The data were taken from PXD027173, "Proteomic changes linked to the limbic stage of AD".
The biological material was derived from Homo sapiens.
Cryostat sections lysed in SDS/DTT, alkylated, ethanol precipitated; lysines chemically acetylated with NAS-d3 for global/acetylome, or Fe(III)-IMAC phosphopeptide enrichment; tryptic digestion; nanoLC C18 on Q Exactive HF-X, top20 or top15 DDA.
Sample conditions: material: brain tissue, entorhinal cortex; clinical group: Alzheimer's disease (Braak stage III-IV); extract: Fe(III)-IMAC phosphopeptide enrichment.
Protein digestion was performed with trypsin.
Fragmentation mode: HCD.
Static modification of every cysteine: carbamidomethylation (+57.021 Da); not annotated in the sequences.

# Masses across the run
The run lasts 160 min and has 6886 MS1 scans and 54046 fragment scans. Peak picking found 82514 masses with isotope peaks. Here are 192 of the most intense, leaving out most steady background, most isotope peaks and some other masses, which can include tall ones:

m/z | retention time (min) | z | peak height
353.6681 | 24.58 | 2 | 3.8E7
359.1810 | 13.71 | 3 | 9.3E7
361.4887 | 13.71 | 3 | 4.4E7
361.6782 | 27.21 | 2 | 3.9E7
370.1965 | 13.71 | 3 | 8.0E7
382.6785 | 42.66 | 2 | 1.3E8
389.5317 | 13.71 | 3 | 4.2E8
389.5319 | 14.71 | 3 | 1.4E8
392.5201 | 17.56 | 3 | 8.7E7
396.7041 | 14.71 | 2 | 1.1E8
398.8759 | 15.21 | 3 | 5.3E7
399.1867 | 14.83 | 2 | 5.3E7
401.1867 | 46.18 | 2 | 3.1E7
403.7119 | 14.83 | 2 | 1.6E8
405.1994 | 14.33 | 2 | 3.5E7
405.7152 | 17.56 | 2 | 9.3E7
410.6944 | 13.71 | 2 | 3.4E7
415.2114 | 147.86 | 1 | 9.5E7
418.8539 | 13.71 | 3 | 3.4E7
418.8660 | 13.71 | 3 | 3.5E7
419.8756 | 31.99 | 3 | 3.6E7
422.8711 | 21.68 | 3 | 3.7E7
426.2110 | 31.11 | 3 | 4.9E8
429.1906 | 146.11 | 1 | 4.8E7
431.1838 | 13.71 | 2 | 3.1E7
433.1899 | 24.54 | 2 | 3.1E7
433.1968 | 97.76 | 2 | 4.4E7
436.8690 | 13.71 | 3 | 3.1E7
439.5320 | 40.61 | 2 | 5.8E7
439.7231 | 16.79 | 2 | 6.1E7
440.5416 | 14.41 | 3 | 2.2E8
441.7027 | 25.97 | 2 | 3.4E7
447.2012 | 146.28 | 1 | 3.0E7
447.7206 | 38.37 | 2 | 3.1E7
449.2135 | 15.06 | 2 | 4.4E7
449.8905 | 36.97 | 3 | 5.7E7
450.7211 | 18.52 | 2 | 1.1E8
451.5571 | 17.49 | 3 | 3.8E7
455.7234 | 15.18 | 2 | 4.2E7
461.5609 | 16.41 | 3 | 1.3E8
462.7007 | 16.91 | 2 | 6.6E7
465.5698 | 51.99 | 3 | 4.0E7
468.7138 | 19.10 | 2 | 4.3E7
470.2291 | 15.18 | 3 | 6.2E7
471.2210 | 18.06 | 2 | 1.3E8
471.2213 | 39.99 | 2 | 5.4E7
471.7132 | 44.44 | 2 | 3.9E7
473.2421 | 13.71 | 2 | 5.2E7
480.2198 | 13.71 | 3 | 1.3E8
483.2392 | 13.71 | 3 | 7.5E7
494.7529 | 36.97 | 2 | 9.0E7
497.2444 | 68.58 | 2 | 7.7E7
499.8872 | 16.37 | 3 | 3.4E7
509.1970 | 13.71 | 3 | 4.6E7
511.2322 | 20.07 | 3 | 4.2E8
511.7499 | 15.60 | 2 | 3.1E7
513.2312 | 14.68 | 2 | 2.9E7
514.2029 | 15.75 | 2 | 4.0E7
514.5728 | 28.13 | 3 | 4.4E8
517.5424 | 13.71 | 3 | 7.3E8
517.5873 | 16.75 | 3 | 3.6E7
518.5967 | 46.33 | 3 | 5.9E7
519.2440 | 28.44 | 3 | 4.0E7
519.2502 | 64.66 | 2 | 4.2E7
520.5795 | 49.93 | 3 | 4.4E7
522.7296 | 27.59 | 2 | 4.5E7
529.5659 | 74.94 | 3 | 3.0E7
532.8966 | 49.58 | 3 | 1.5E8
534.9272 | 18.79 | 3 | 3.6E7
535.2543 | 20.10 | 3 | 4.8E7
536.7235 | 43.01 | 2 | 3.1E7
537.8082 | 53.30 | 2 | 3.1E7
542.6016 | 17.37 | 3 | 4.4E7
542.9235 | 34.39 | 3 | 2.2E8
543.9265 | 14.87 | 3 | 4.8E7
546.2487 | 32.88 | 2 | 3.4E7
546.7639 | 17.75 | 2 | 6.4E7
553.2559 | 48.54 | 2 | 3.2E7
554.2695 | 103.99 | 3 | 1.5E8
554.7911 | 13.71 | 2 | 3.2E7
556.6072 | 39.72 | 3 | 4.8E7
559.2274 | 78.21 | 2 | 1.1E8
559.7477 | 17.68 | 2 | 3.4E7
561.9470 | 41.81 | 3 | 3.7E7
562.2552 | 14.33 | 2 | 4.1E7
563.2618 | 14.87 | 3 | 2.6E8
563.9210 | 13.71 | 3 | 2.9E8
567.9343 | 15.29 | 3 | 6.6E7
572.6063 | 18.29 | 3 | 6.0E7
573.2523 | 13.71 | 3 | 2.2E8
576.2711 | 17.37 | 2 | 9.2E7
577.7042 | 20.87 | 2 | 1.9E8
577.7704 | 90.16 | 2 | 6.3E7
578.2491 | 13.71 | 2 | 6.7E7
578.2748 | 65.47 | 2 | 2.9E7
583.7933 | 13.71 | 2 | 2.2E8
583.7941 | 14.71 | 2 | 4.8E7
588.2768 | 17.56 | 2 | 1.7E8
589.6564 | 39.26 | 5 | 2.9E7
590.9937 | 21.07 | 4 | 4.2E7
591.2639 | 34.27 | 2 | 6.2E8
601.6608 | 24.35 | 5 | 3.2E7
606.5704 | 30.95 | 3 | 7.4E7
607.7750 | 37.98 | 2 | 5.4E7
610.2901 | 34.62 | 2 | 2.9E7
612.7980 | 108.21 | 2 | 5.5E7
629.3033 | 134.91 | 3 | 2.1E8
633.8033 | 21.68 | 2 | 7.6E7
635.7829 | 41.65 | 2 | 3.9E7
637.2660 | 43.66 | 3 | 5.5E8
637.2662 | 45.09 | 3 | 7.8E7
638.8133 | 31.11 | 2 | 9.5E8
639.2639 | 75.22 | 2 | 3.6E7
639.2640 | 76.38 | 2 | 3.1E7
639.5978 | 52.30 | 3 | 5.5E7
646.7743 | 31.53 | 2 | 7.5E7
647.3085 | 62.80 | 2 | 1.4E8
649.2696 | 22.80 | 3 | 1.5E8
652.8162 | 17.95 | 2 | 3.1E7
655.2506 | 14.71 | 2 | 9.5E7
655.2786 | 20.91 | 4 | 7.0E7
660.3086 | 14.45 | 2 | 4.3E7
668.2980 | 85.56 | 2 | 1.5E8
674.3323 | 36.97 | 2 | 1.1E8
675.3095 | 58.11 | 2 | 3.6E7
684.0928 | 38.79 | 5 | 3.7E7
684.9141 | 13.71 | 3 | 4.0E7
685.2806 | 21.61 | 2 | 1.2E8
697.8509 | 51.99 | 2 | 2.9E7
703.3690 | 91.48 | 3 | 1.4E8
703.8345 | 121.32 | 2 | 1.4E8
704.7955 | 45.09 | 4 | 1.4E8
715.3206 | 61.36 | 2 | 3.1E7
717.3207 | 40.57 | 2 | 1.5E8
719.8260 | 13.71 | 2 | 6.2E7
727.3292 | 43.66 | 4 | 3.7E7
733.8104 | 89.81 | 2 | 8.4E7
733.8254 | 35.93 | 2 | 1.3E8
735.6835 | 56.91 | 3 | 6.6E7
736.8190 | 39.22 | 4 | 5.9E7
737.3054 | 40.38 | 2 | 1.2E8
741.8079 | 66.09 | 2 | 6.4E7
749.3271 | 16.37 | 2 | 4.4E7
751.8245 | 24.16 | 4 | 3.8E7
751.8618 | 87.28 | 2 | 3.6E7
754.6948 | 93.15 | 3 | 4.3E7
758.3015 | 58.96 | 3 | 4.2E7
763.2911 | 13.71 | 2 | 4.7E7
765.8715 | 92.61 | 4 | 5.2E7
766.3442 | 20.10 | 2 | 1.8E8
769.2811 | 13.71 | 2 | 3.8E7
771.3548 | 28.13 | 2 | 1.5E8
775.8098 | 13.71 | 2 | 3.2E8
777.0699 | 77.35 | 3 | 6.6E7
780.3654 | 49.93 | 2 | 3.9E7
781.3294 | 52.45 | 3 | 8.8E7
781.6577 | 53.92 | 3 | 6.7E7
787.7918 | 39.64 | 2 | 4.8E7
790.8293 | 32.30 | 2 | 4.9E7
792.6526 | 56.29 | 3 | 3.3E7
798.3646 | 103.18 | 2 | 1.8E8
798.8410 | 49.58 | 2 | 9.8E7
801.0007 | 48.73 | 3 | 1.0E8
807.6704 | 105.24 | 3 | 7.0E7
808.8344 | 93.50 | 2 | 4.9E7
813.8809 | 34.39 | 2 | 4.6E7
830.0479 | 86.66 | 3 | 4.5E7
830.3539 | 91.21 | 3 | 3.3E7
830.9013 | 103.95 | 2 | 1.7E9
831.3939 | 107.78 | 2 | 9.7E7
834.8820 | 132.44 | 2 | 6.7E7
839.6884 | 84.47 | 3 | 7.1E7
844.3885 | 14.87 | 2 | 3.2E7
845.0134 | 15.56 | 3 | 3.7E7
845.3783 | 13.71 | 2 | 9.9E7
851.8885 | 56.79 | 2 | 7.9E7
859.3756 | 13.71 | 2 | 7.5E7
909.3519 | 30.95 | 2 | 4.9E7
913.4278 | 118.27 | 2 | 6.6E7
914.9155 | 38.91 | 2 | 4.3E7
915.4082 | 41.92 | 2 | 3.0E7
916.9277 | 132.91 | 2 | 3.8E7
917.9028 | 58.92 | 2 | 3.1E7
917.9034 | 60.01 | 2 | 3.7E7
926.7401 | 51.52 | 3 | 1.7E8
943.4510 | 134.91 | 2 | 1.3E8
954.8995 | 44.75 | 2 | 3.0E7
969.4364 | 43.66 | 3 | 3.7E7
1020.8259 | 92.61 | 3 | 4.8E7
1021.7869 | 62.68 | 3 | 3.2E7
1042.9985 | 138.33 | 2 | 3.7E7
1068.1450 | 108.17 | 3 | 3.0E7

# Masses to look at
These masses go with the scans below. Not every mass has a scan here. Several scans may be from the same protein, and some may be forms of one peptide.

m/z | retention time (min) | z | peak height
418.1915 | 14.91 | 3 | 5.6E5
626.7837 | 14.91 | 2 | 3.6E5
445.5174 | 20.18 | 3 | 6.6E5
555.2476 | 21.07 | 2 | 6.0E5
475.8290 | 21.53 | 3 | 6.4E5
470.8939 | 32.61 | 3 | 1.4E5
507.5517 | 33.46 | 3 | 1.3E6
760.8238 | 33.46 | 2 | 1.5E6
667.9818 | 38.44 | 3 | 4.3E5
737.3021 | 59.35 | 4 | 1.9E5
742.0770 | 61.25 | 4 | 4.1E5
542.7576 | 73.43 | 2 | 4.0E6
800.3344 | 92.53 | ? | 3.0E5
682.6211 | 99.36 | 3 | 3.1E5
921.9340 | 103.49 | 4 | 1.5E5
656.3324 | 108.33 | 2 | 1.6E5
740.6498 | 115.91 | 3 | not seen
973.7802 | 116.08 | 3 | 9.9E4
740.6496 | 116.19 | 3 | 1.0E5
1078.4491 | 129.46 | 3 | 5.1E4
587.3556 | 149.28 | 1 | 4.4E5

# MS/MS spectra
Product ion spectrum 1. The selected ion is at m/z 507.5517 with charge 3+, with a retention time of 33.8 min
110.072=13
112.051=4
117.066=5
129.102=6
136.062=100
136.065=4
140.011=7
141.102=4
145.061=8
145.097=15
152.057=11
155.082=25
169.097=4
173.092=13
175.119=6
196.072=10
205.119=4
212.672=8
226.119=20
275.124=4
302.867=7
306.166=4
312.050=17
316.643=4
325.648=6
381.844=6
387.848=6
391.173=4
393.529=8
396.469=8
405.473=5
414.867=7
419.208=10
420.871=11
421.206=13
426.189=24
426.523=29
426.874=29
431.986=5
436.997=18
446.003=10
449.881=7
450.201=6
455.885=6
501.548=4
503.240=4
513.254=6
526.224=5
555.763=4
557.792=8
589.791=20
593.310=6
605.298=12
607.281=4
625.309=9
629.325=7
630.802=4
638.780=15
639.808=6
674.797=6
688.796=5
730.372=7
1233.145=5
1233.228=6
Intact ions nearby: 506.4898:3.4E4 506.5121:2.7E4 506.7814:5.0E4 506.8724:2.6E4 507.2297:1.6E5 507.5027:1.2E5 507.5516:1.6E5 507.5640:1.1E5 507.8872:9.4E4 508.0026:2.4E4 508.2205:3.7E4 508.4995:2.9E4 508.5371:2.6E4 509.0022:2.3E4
Fragment annotation:
205.119	y2 +SV
306.166	y3 +T
629.325	y6 +SVH
730.372	y7 +T
513.254	y10(2+) +HSA
605.298	y12(2+) +PS
688.796	y13(2+) +S(ph)
145.061	b2 +GS
639.808	y13-98(2+)
117.066	a2
501.548	precursor-18(3+)
110.072	imm(H)
ID: GSS(ph)PSHSATSVHTSV, 0.90
Source protein: Phosphatidylinositol-3-phosphate phosphatase MTMR1 (MTMR1, Q13613)

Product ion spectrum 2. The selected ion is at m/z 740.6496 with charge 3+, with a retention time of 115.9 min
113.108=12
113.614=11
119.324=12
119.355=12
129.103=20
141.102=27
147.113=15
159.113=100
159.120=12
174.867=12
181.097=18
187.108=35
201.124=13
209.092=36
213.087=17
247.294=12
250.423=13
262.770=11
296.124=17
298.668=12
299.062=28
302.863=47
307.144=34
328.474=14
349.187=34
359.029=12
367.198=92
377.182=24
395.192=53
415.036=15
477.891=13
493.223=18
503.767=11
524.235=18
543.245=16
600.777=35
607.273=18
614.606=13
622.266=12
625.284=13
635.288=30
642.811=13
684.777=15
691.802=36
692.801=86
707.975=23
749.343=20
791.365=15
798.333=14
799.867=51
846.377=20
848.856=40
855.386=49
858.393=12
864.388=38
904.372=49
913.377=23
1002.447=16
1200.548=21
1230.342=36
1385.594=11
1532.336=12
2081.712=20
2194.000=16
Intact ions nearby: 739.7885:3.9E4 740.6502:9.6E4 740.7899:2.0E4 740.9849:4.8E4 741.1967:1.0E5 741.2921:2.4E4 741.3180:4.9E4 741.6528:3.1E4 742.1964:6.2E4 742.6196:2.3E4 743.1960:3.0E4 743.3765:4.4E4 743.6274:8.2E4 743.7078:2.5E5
Fragment annotation:
147.113	y1 +K
307.144	y2 +C
493.223	y3 +W
622.266	y4 +E
858.393	y6 +HV
1002.447	y8 +GS
1200.548	y10 +PT
600.777	y10(2+)
798.333	y13(2+) +LDS(ph)
848.856	y14(2+) +T
913.377	y15(2+) +E
209.092	b2 +(pyro)-QP
296.124	b3 +S
395.192	b4 +V
524.235	b5 +E
625.284	b6 +T
129.103	y1-18
543.245	y9-18(2+)
635.288	y11-98(2+)
692.801	y12-98(2+)
749.343	y13-98(2+)
799.867	y14-98(2+)
864.388	y15-98(2+)
904.372	y15-18(2+)
377.182	b4-18
607.273	b6-18
181.097	a2
367.198	a4
159.113	int. SV-28
187.108	int. SV
ID: (pyro)-QPSVETLDS(ph)PTGSHVEWCK, 0.99
Source protein: Phosphatidylinositol-3-phosphate phosphatase MTMR1 (MTMR1, Q13613)

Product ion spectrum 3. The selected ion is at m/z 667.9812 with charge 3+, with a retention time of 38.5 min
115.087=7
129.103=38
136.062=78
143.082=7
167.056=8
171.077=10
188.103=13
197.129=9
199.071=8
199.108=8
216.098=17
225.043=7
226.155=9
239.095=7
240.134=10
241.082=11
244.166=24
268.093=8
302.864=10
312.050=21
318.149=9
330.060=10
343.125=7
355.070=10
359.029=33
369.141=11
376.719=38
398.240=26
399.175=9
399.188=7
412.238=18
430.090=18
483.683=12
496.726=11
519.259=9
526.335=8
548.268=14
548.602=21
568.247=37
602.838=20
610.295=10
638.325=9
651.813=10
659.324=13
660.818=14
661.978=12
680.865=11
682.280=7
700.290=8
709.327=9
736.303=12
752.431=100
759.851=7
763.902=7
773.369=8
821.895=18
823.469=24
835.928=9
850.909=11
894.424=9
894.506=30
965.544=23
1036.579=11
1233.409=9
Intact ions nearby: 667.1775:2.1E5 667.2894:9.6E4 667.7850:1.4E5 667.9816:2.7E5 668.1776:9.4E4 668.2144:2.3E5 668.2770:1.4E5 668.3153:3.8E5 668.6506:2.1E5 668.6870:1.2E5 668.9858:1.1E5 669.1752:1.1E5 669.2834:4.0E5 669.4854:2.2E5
Fragment annotation:
244.166	y2 +PK
398.240	y4 +PG
526.335	y5 +K
752.431	y7 +PE
376.719	y7(2+)
823.469	y8 +A
412.238	y8(2+)
894.506	y9 +A
965.544	y10 +A
1036.579	y11 +A
602.838	y13(2+) +PA
773.369	y16(2+) +SSS(ph)
821.895	y17(2+) +P
216.098	b2 +QS
129.103	y1-18
226.155	y2-18
680.865	y15-98(2+)
199.071	b2-17
343.125	b4-17
700.290	b8-98
188.103	a2
661.978	precursor-18(3+)
115.087	int. AA-28
143.082	int. AA
240.134	int. PAA
ID: QSSGPSSS(ph)PAAAAAPEKPGPK, 0.80; QSSGPSS(ph)SPAAAAAPEKPGPK, 0.20
Same sequence; the site is what is uncertain.
Source protein: CAP-Gly domain-containing linker protein 2 (CLIP2, Q9UDT6)

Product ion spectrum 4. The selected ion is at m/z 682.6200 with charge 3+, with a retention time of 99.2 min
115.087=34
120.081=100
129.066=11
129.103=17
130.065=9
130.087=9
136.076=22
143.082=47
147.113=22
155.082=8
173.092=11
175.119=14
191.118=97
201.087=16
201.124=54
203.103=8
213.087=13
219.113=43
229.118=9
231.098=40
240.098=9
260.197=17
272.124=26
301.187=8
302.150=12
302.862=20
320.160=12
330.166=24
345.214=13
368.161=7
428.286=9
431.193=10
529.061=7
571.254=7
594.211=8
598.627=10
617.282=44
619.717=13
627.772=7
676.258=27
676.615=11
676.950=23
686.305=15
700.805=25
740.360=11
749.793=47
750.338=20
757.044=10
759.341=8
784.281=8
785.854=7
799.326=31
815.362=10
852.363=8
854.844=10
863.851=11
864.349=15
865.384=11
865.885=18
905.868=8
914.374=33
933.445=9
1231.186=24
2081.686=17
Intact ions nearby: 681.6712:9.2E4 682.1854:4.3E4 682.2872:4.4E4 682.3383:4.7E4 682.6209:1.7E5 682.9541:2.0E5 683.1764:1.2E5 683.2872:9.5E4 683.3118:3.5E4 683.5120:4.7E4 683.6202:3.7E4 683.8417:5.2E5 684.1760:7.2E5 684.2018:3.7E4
Fragment annotation:
175.119	y1 +R
617.282	y5
784.281	y6 +S(ph)
619.717	y10(2+)
676.258	y11(2+) +L
749.793	y12(2+) +F
863.851	y14(2+) +EV
914.374	y15(2+) +T
219.113	b2 +AF
320.160	b3 +T
799.326	b14(2+)
686.305	y6-98
700.805	y12-98(2+)
854.844	y14-18(2+)
865.384	y15-98(2+)
302.150	b3-18
431.193	b4-18
750.338	b14-98(2+)
191.118	a2
676.615	precursor-18(3+)
676.950	precursor-17(3+)
201.124	int. EV-28
203.103	int. TE-28
213.087	int. TE-18
229.118	int. EV
231.098	int. TE
330.166	int. TEV
120.081	imm(F)
864.349	y14(2+) isotope
865.885	y15-98(2+) isotope
ID: AFTEVFLDDSHS(ph)PANCR, 0.99
Source protein: Autophagy-related protein 2 homolog B (ATG2B, Q96BY7)

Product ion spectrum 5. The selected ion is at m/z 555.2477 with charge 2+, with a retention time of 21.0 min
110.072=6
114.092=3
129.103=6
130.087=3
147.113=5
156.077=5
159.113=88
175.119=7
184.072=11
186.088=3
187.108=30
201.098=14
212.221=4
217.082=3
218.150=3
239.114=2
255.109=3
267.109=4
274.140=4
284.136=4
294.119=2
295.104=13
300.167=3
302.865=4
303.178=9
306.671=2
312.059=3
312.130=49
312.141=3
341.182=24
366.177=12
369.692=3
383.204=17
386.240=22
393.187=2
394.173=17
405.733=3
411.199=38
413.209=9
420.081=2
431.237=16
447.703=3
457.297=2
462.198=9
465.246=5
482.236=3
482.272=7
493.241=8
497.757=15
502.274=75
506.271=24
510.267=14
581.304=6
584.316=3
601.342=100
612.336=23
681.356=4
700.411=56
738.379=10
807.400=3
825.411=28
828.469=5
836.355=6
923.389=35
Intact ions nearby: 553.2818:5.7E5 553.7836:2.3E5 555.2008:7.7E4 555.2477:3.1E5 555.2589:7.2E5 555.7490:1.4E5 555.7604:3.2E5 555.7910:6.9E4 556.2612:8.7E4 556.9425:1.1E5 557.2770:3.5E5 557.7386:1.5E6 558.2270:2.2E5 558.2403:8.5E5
Fragment annotation:
147.113	y1 +K
218.150	y2 +A
386.240	y4 +PA
612.336	y6 +PE
306.671	y6(2+)
836.355	y8 +GS(ph)
923.389	y9 +S
462.198	y9(2+)
187.108	b2 +SV
274.140	b3 +S
129.103	y1-18
130.087	y1-17
681.356	y7-98
341.182	y7-98(2+)
738.379	y8-98
369.692	y8-98(2+)
825.411	y9-98
413.209	y9-98(2+)
159.113	a2
312.059	int. SGS(ph)
ID: SVSGS(ph)PEPAAK, 0.99
Source protein: Serine/arginine repetitive matrix protein 1 (SRRM1, Q8IYB3)

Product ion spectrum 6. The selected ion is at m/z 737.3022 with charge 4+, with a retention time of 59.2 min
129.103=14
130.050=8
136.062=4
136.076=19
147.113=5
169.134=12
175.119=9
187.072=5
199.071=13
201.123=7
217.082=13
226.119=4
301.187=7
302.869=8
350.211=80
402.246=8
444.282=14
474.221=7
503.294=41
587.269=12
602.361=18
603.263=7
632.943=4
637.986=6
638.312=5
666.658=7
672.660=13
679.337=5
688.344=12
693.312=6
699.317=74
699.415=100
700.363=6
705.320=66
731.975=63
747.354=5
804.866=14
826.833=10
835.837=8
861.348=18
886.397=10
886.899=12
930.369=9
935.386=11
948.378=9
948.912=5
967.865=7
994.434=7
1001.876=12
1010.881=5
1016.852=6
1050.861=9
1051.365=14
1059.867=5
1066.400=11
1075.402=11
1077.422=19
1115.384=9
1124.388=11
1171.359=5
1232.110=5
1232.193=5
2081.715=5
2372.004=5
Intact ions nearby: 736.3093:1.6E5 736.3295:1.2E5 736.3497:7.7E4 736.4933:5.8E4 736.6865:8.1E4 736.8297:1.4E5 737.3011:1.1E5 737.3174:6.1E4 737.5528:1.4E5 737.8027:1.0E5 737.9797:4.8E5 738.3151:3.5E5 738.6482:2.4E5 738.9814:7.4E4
Fragment annotation:
175.119	y1 +R
402.246	y3 +NI
503.294	y4 +T
602.361	y5 +V
699.415	y6 +P
350.211	y6(2+)
935.386	y15(2+)
603.263	b5
861.348	b7 +EE
948.378	b8 +S
1077.422	b9 +E
1059.867	b17(2+)
1124.388	b18(2+) +E
747.354	y13-98(2+)
804.866	y14-98(2+)
886.397	y15-98(2+)
994.434	y17-98(2+)
226.119	b2-18
930.369	b8-18
1010.881	b17-98(2+)
1050.861	b17-18(2+)
1051.365	b17-17(2+)
1075.402	b18-98(2+)
1115.384	b18-18(2+)
199.071	int. ES-18
201.123	int. VT
217.082	int. ES
136.076	imm(Y)
886.899	y15-98(2+) isotope
ID: KDEETEESEYDS(ph)EHENSEPVTNIR, 0.80; KDEETEESEYDSEHENS(ph)EPVTNIR, 0.20
Same sequence; the site is what is uncertain.
Source protein: Pericentriolar material 1 protein (PCM1, Q15154)

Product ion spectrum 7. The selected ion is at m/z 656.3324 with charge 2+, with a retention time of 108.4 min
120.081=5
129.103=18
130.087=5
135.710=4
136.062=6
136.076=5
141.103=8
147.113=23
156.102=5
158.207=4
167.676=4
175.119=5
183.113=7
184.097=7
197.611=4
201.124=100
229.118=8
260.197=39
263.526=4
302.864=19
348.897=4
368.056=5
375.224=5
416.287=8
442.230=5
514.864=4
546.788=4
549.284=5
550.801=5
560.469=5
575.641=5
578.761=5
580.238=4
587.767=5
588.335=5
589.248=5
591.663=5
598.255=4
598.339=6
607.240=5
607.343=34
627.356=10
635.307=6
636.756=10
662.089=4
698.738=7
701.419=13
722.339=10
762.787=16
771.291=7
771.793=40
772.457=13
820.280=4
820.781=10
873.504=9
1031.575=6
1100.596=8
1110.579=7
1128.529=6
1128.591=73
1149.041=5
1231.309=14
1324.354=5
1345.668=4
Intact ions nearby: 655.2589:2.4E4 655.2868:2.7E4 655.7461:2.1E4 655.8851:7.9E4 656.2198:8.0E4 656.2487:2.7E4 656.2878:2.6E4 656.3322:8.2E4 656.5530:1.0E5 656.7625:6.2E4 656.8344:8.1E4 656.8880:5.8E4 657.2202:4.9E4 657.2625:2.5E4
Fragment annotation:
147.113	y1 +K
260.197	y2 +L
588.335	y5 +QEA
701.419	y6 +L
772.457	y7 +A
873.504	y8 +T
1031.575	y10 +GT
129.103	y1-18
130.087	y1-17
1100.596	y11-98
550.801	y11-98(2+)
183.113	b2-98
442.230	b5-98
607.343	precursor-98(2+)
ID: IS(ph)GTTALQEALK, 0.55; ISGT(ph)TALQEALK, 0.40
Same sequence; the site is what is uncertain.
Source protein: CAP-Gly domain-containing linker protein 2 (CLIP2, Q9UDT6) (or a close relative)

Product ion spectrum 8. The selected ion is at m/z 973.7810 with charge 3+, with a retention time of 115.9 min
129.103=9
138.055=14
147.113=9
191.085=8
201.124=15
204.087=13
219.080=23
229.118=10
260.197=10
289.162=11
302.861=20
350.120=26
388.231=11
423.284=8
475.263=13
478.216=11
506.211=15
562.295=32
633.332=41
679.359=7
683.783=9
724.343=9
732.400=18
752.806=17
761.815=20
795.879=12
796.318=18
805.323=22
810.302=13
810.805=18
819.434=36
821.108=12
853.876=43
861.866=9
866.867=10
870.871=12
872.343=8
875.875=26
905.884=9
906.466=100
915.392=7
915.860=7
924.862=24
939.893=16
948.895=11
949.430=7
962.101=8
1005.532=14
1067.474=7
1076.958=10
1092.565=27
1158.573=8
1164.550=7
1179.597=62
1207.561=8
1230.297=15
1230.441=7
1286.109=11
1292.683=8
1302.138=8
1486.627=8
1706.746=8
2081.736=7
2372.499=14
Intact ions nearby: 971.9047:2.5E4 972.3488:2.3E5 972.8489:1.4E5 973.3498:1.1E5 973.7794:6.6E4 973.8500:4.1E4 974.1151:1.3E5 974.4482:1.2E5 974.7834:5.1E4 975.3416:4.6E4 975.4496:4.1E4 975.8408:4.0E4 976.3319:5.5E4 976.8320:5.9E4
Fragment annotation:
289.162	y3 +GGR
388.231	y4 +V
475.263	y5 +S
562.295	y6 +S
633.332	y7 +A
732.400	y8 +V
819.434	y9 +S
906.466	y10 +S
1005.532	y11 +V
1092.565	y12 +S
1179.597	y13 +S
1292.683	y14 +I
1207.561	y25(2+)
219.080	b2 +M(ox)A
350.120	b3 +M
506.211	b5 +GV
683.783	b13(2+)
870.871	b17(2+)
1158.573	y25-98(2+)
1302.138	y28-98(2+)
805.323	b16-18(2+)
861.866	b17-18(2+)
948.895	b19-18(2+)
191.085	a2
478.216	a5
201.124	int. SI
ID: M(ox)AMGVSALTHS(ph)PSSSSISSVSSVASSVGGR, 0.70; M(ox)AMGVSALT(ph)HSPSSSSISSVSSVASSVGGR, 0.10; M(ox)AMGVSALTHSPS(ph)SSSISSVSSVASSVGGR, 0.10; M(ox)AMGVS(ph)ALTHSPSSSSISSVSSVASSVGGR, 0.05
Same sequence; the site is what is uncertain.
Source protein: CAP-Gly domain-containing linker protein 2 (CLIP2, Q9UDT6)

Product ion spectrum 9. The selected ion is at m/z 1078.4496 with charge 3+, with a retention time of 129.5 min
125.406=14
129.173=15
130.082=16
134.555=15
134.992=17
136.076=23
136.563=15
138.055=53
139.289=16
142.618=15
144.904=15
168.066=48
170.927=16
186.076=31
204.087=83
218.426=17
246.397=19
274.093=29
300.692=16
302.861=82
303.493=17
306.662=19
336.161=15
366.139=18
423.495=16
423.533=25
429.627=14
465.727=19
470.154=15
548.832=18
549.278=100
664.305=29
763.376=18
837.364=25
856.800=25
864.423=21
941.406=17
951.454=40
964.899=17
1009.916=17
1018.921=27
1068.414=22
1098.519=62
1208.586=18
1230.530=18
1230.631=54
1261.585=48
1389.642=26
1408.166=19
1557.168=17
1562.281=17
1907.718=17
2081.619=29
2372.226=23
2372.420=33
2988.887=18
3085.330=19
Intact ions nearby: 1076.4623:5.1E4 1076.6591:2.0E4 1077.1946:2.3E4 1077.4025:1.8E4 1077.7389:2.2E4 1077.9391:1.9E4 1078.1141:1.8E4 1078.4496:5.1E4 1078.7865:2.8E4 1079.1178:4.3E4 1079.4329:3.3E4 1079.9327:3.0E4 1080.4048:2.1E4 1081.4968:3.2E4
Fragment annotation:
549.278	y4
664.305	y5 +D
763.376	y6 +V
864.423	y7 +T
951.454	y8 +S
1098.519	y9 +F
1261.585	y10 +Y
1389.642	y11 +Q
856.800	b15-18(2+)
1018.921	b18-98(2+)
136.076	imm(Y)
ID: S(ph)AVHYDEESGSEEETLQYFSTVDPNYR isolated at M+1, 0.75; SAVHYDEES(ph)GSEEETLQYFSTVDPNYR isolated at M+1, 0.05; SAVHYDEESGS(ph)EEETLQYFSTVDPNYR isolated at M+1, 0.05; something else, 0.15
Same sequence; the site is what is uncertain.
Source protein: Autophagy-related protein 2 homolog B (ATG2B, Q96BY7)

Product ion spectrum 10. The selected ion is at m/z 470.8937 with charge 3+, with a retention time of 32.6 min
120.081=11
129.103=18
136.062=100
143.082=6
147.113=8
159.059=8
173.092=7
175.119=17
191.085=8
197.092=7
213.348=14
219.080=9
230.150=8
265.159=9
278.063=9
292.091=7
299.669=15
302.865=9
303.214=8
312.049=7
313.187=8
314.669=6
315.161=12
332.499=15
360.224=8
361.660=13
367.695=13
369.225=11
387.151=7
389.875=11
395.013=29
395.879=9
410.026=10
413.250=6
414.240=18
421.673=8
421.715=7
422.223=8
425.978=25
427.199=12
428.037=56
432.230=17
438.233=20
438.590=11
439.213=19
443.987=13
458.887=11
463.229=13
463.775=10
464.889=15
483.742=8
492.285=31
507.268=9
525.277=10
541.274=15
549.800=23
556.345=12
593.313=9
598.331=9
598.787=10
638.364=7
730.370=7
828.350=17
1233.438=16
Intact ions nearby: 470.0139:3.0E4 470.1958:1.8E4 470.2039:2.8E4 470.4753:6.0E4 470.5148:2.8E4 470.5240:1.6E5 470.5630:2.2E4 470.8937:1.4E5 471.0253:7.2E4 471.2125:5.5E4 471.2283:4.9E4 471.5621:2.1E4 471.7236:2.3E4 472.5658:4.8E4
Fragment annotation:
175.119	y1 +R
369.225	y3 +PP
438.233	b7(2+)
525.277	y5-98
464.889	precursor-18(3+)
ID: KPPKRT(ph)SS(ph)PPR, 0.25; KPPKRTS(ph)S(ph)PPR, 0.05; KPPKRT(ph)S(ph)SPPR, 0.05; something else, 0.65
Same sequence; the site is what is uncertain.
Source protein: Serine/arginine repetitive matrix protein 1 (SRRM1, Q8IYB3), if the peptide is right

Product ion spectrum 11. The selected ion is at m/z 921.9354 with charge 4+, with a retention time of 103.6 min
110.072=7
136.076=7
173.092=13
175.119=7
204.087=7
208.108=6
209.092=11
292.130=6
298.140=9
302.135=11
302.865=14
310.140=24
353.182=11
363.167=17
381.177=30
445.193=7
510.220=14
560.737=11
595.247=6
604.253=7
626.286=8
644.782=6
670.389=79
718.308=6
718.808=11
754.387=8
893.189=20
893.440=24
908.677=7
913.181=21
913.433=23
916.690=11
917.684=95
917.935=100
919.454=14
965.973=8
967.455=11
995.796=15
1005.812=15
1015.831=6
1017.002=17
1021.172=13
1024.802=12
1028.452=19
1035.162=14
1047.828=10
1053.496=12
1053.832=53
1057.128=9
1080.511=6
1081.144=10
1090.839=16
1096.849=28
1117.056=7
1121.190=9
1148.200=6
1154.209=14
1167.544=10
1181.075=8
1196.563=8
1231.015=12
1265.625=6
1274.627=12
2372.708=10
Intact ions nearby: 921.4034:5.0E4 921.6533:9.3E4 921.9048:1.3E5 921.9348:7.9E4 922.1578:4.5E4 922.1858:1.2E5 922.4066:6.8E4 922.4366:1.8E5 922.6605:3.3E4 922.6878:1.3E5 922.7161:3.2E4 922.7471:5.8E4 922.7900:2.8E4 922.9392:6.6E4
Fragment annotation:
175.119	y1 +R
670.389	y6
1080.511	y10
1167.544	y11 +S
965.973	y18(2+)
1181.075	y22(2+)
1053.496	y31(3+)
1265.625	y24-17(2+)
208.108	b2-18
209.092	b2-17
310.140	b3-17
381.177	b4-17
510.220	b5-17
560.737	b12-18(2+)
604.253	b13-18(2+)
718.308	b15-18(2+)
718.808	b15-17(2+)
917.684	precursor-17(4+)
302.135	int. TAE
110.072	imm(H)
917.935	precursor-17(4+) isotope
ID: QPTAEGSGSDAHSVESLTAQNLSLHSGTAT(ph)PPLTSR, 0.45; QPTAEGSGSDAHSVESLTAQNLSLHSGT(ph)ATPPLTSR, 0.10; something else, 0.45
Same sequence; the site is what is uncertain.
Source protein: CAP-Gly domain-containing linker protein 2 (CLIP2, Q9UDT6), if the peptide is right

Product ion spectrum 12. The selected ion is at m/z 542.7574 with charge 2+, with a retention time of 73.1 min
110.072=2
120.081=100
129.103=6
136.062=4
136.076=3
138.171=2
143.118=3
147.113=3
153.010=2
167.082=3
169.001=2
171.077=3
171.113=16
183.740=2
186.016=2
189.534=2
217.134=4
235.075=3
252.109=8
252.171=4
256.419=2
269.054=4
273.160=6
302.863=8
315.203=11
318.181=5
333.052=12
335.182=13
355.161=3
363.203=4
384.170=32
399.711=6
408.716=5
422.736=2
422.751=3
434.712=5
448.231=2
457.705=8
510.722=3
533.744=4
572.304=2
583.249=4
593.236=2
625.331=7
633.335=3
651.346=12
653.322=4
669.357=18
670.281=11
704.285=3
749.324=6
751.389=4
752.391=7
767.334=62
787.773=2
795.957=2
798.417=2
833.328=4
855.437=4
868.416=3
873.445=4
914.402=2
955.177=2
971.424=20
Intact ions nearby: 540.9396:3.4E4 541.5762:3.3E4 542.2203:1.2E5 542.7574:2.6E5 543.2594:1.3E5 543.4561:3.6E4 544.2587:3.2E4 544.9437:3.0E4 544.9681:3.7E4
Fragment annotation:
147.113	y1 +K
315.203	y3 +PA
583.249	y5 +TS(ph)
670.281	y6 +S
767.334	y7 +P
384.170	y7(2+)
914.402	y8 +F
457.705	y8(2+)
971.424	y9 +G
171.113	b2 +IG
318.181	b3 +F
129.103	y1-18
572.304	y6-98
669.357	y7-98
749.324	y7-18
335.182	y7-98(2+)
408.716	y8-98(2+)
873.445	y9-98
143.118	a2
269.054	int. TS(ph)
120.081	imm(F)
ID: IGFPSTS(ph)PAK, 0.80; IGFPST(ph)SPAK, 0.15
Same sequence; the site is what is uncertain.
Source protein: CAP-Gly domain-containing linker protein 2 (CLIP2, Q9UDT6)

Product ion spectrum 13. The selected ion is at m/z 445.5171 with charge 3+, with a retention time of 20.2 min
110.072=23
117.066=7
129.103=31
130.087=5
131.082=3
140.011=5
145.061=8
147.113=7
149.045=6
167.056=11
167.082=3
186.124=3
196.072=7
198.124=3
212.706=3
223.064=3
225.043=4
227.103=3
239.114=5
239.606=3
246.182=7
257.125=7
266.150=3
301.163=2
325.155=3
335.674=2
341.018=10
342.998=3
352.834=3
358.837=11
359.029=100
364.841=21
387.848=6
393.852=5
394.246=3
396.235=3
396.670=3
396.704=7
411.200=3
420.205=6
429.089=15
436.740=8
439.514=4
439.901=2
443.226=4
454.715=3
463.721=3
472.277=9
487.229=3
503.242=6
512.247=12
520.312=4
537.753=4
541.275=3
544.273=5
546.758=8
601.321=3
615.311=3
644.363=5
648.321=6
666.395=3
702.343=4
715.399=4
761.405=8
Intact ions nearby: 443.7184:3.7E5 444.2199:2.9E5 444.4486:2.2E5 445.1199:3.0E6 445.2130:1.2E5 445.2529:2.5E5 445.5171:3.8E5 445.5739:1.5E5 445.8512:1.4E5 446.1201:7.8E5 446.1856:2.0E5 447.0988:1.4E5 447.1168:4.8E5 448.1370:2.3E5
Against scan 1, this peptide measures about 186.10 Da lighter. The peaks in common include that scan's b2. Shifted by that mass, divided by the ion's charge: scan 1's y6 to 443.226 (y4 here), y7 to 544.273 (y5 here), y10(2+) to 420.205 (y8(2+) here), y12(2+) to 512.247 (y10(2+) here).
Fragment annotation:
257.125	y2 +HT
443.226	y4 +SV
544.273	y5 +T
615.311	y6 +A
702.343	y7 +S
420.205	y8(2+) +H
463.721	y9(2+) +S
512.247	y10(2+) +P
145.061	b2 +GS
239.114	y2-18
411.200	y8-18(2+)
454.715	y9-18(2+)
503.242	y10-18(2+)
546.758	y11-98(2+)
117.066	a2
439.514	precursor-18(3+)
110.072	imm(H)
ID: GSS(ph)PSHSATSVHT, 0.80; GSSPS(ph)HSATSVHT, 0.15
Same sequence; the site is what is uncertain.
Source protein: Phosphatidylinositol-3-phosphate phosphatase MTMR1 (MTMR1, Q13613)

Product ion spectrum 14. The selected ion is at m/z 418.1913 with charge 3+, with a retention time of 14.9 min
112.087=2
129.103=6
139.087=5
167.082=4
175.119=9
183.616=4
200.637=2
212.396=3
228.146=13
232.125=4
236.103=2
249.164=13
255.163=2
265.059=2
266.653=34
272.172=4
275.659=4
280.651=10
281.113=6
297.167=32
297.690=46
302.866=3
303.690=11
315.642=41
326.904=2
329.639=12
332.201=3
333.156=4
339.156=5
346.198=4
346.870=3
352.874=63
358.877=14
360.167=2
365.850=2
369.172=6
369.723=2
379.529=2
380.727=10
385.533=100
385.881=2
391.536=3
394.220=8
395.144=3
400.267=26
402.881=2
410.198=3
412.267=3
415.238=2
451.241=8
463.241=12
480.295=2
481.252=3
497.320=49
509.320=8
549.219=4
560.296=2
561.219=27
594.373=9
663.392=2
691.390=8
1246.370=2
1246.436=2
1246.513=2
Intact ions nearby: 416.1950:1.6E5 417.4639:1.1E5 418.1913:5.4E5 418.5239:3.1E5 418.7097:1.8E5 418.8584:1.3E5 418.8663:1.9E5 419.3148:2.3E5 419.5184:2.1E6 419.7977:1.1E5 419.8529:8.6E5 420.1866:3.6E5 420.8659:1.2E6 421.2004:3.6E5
Fragment annotation:
175.119	y1 +R
400.267	y3 +PK
200.637	y3(2+)
497.320	y4 +P
249.164	y4(2+)
594.373	y5 +P
297.690	y5(2+)
228.146	b2 +RA
395.144	b3 +S(ph)
480.295	y4-17
663.392	y6-98
332.201	y6-98(2+)
380.727	y7-98(2+)
297.167	b3-98
394.220	b4-98
561.219	b5-98
281.113	b5-98(2+)
329.639	b6-98(2+)
385.533	precursor-98(3+)
265.059	int. S(ph)P
112.087	imm(R-17)
ID: RAS(ph)PS(ph)PPPKR, 0.99
Source protein: Serine/arginine repetitive matrix protein 1 (SRRM1, Q8IYB3)

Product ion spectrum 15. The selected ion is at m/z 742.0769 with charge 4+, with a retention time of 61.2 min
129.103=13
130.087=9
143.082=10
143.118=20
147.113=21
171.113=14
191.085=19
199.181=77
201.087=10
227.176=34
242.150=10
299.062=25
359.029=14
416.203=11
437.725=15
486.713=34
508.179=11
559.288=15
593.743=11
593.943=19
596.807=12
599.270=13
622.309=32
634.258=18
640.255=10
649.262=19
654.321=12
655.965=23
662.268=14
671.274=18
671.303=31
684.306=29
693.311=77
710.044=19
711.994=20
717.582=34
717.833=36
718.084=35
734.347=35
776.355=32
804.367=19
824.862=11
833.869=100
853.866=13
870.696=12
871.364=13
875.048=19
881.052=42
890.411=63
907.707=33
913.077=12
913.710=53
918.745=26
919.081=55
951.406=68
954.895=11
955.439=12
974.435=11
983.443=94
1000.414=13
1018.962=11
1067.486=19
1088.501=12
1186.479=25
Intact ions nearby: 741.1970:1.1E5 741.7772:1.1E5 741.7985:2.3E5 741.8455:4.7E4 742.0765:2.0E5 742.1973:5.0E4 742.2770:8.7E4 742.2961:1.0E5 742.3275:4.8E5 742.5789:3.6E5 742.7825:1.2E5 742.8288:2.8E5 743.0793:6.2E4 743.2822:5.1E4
Fragment annotation:
147.113	y1 +K
596.807	y10(2+)
654.321	y11(2+) +D
776.355	y13(2+) +DE
833.869	y14(2+) +D
890.411	y15(2+) +I
593.943	y15(3+)
983.443	y17(2+) +GE
655.965	y17(3+)
1018.962	y18(2+) +A
1067.486	y19(2+) +P
711.994	y19(3+)
870.696	y23(3+)
913.710	y24(3+) +E
227.176	b2 +IL
1000.414	b9
1186.479	b11 +GE
593.743	b11(2+)
129.103	y1-18
130.087	y1-17
804.367	y7-17
824.862	y14-18(2+)
974.435	y17-18(2+)
734.347	b7-98
416.203	b8-98(2+)
1088.501	b11-98
199.181	a2
717.582	precursor-98(4+)
717.833	precursor-98(4+) isotope
718.084	precursor-98(4+) 2nd isotope
ID: ILEDHGS(ph)PAGEIDDEDKDKDETETVK, 0.90
Source protein: Pericentriolar material 1 protein (PCM1, Q15154)

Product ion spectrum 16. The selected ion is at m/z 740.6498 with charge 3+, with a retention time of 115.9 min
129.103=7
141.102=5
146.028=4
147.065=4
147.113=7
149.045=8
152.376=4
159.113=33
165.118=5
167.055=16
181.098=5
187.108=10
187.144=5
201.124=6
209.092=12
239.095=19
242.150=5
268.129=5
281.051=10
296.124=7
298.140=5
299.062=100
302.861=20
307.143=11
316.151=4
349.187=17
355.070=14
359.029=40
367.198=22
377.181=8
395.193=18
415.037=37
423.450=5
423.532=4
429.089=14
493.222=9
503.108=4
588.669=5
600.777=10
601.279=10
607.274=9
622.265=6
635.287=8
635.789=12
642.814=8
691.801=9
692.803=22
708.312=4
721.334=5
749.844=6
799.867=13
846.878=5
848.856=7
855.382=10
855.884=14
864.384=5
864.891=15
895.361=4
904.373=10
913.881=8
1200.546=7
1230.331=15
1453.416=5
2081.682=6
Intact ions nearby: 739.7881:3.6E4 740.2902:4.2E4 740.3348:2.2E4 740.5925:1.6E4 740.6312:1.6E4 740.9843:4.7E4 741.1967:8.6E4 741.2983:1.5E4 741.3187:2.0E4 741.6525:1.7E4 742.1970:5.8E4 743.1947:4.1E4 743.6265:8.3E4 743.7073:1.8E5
Same precursor as scan 2 and at about the same time. Shared peaks include that scan's b4, y1, y2, y3, y4, y10, y10(2+) and y14(2+).
Fragment annotation:
147.113	y1 +K
307.143	y2 +C
493.222	y3 +W
622.265	y4 +E
721.334	y5 +V
1200.546	y10
600.777	y10(2+)
848.856	y14(2+)
209.092	b2 +(pyro)-QP
296.124	b3 +S
395.193	b4 +V
129.103	y1-18
635.287	y11-98(2+)
692.803	y12-98(2+)
799.867	y14-98(2+)
864.384	y15-98(2+)
904.373	y15-18(2+)
377.181	b4-18
607.274	b6-18
181.098	a2
268.129	a3
367.198	a4
298.140	int. SVE-18
316.151	int. SVE
601.279	y10(2+) isotope
635.789	y11-98(2+) isotope
ID: (pyro)-QPSVETLDS(ph)PTGSHVEWCK, 0.99
Source protein: Phosphatidylinositol-3-phosphate phosphatase MTMR1 (MTMR1, Q13613)

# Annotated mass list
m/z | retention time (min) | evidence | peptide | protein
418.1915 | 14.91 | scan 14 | RAS(ph)PS(ph)PPPKR | SRRM1
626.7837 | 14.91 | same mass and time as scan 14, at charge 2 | RAS(ph)PS(ph)PPPKR | SRRM1
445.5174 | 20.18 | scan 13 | GSS(ph)PSHSATSVHT (site uncertain) | MTMR1
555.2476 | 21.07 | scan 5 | SVSGS(ph)PEPAAK | SRRM1
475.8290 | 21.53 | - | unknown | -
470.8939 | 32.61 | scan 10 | KPPKRT(ph)SS(ph)PPR (only a guess) | SRRM1, if the peptide is right
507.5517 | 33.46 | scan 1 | GSS(ph)PSHSATSVHTSV | MTMR1
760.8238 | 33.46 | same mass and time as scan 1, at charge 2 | GSS(ph)PSHSATSVHTSV | MTMR1
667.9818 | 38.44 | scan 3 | QSSGPSSS(ph)PAAAAAPEKPGPK (site uncertain) | CLIP2
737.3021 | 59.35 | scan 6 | KDEETEESEYDS(ph)EHENSEPVTNIR (site uncertain) | PCM1
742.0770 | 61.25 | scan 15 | ILEDHGS(ph)PAGEIDDEDKDKDETETVK | PCM1
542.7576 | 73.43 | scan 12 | IGFPSTS(ph)PAK (site uncertain) | CLIP2
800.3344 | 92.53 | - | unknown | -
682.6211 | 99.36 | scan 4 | AFTEVFLDDSHS(ph)PANCR | ATG2B
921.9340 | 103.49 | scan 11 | QPTAEGSGSDAHSVESLTAQNLSLHSGTAT(ph)PPLTSR (only a guess) | CLIP2, if the peptide is right
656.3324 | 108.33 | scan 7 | IS(ph)GTTALQEALK (site uncertain) | CLIP2 (or a close relative)
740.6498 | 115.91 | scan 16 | (pyro)-QPSVETLDS(ph)PTGSHVEWCK | MTMR1
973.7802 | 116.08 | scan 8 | M(ox)AMGVSALTHS(ph)PSSSSISSVSSVASSVGGR (site uncertain) | CLIP2
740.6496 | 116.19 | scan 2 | (pyro)-QPSVETLDS(ph)PTGSHVEWCK | MTMR1
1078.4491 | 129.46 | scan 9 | S(ph)AVHYDEESGSEEETLQYFSTVDPNYR isolated at M+1 (site uncertain) | ATG2B
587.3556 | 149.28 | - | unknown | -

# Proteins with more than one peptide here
- Scans 1, 2, 13 and 16: 3 peptides of Phosphatidylinositol-3-phosphate phosphatase MTMR1 (MTMR1, Q13613). These scans cover residues 41-59 and 651-665 of its 665 residues.
- Scans 3, 7, 8 and 12: 4 peptides of CAP-Gly domain-containing linker protein 2 (CLIP2, Q9UDT6). These scans cover residues 47-67, 288-297, 304-333 and 351-362 of its 1046 residues. 1 of the peptides could also come from a close relative. Scan 11 may belong here too.
- Scans 4 and 9: 2 peptides of Autophagy-related protein 2 homolog B (ATG2B, Q96BY7). These scans cover residues 724-740 and 1008-1034 of its 2078 residues.
- Scans 5 and 14: 2 peptides of Serine/arginine repetitive matrix protein 1 (SRRM1, Q8IYB3). These scans cover residues 624-633 and 752-762 of its 904 residues. Scan 10 may belong here too.
- Scans 6 and 15: 2 peptides of Pericentriolar material 1 protein (PCM1, Q15154). These scans cover residues 526-549 and 1724-1749 of its 2024 residues.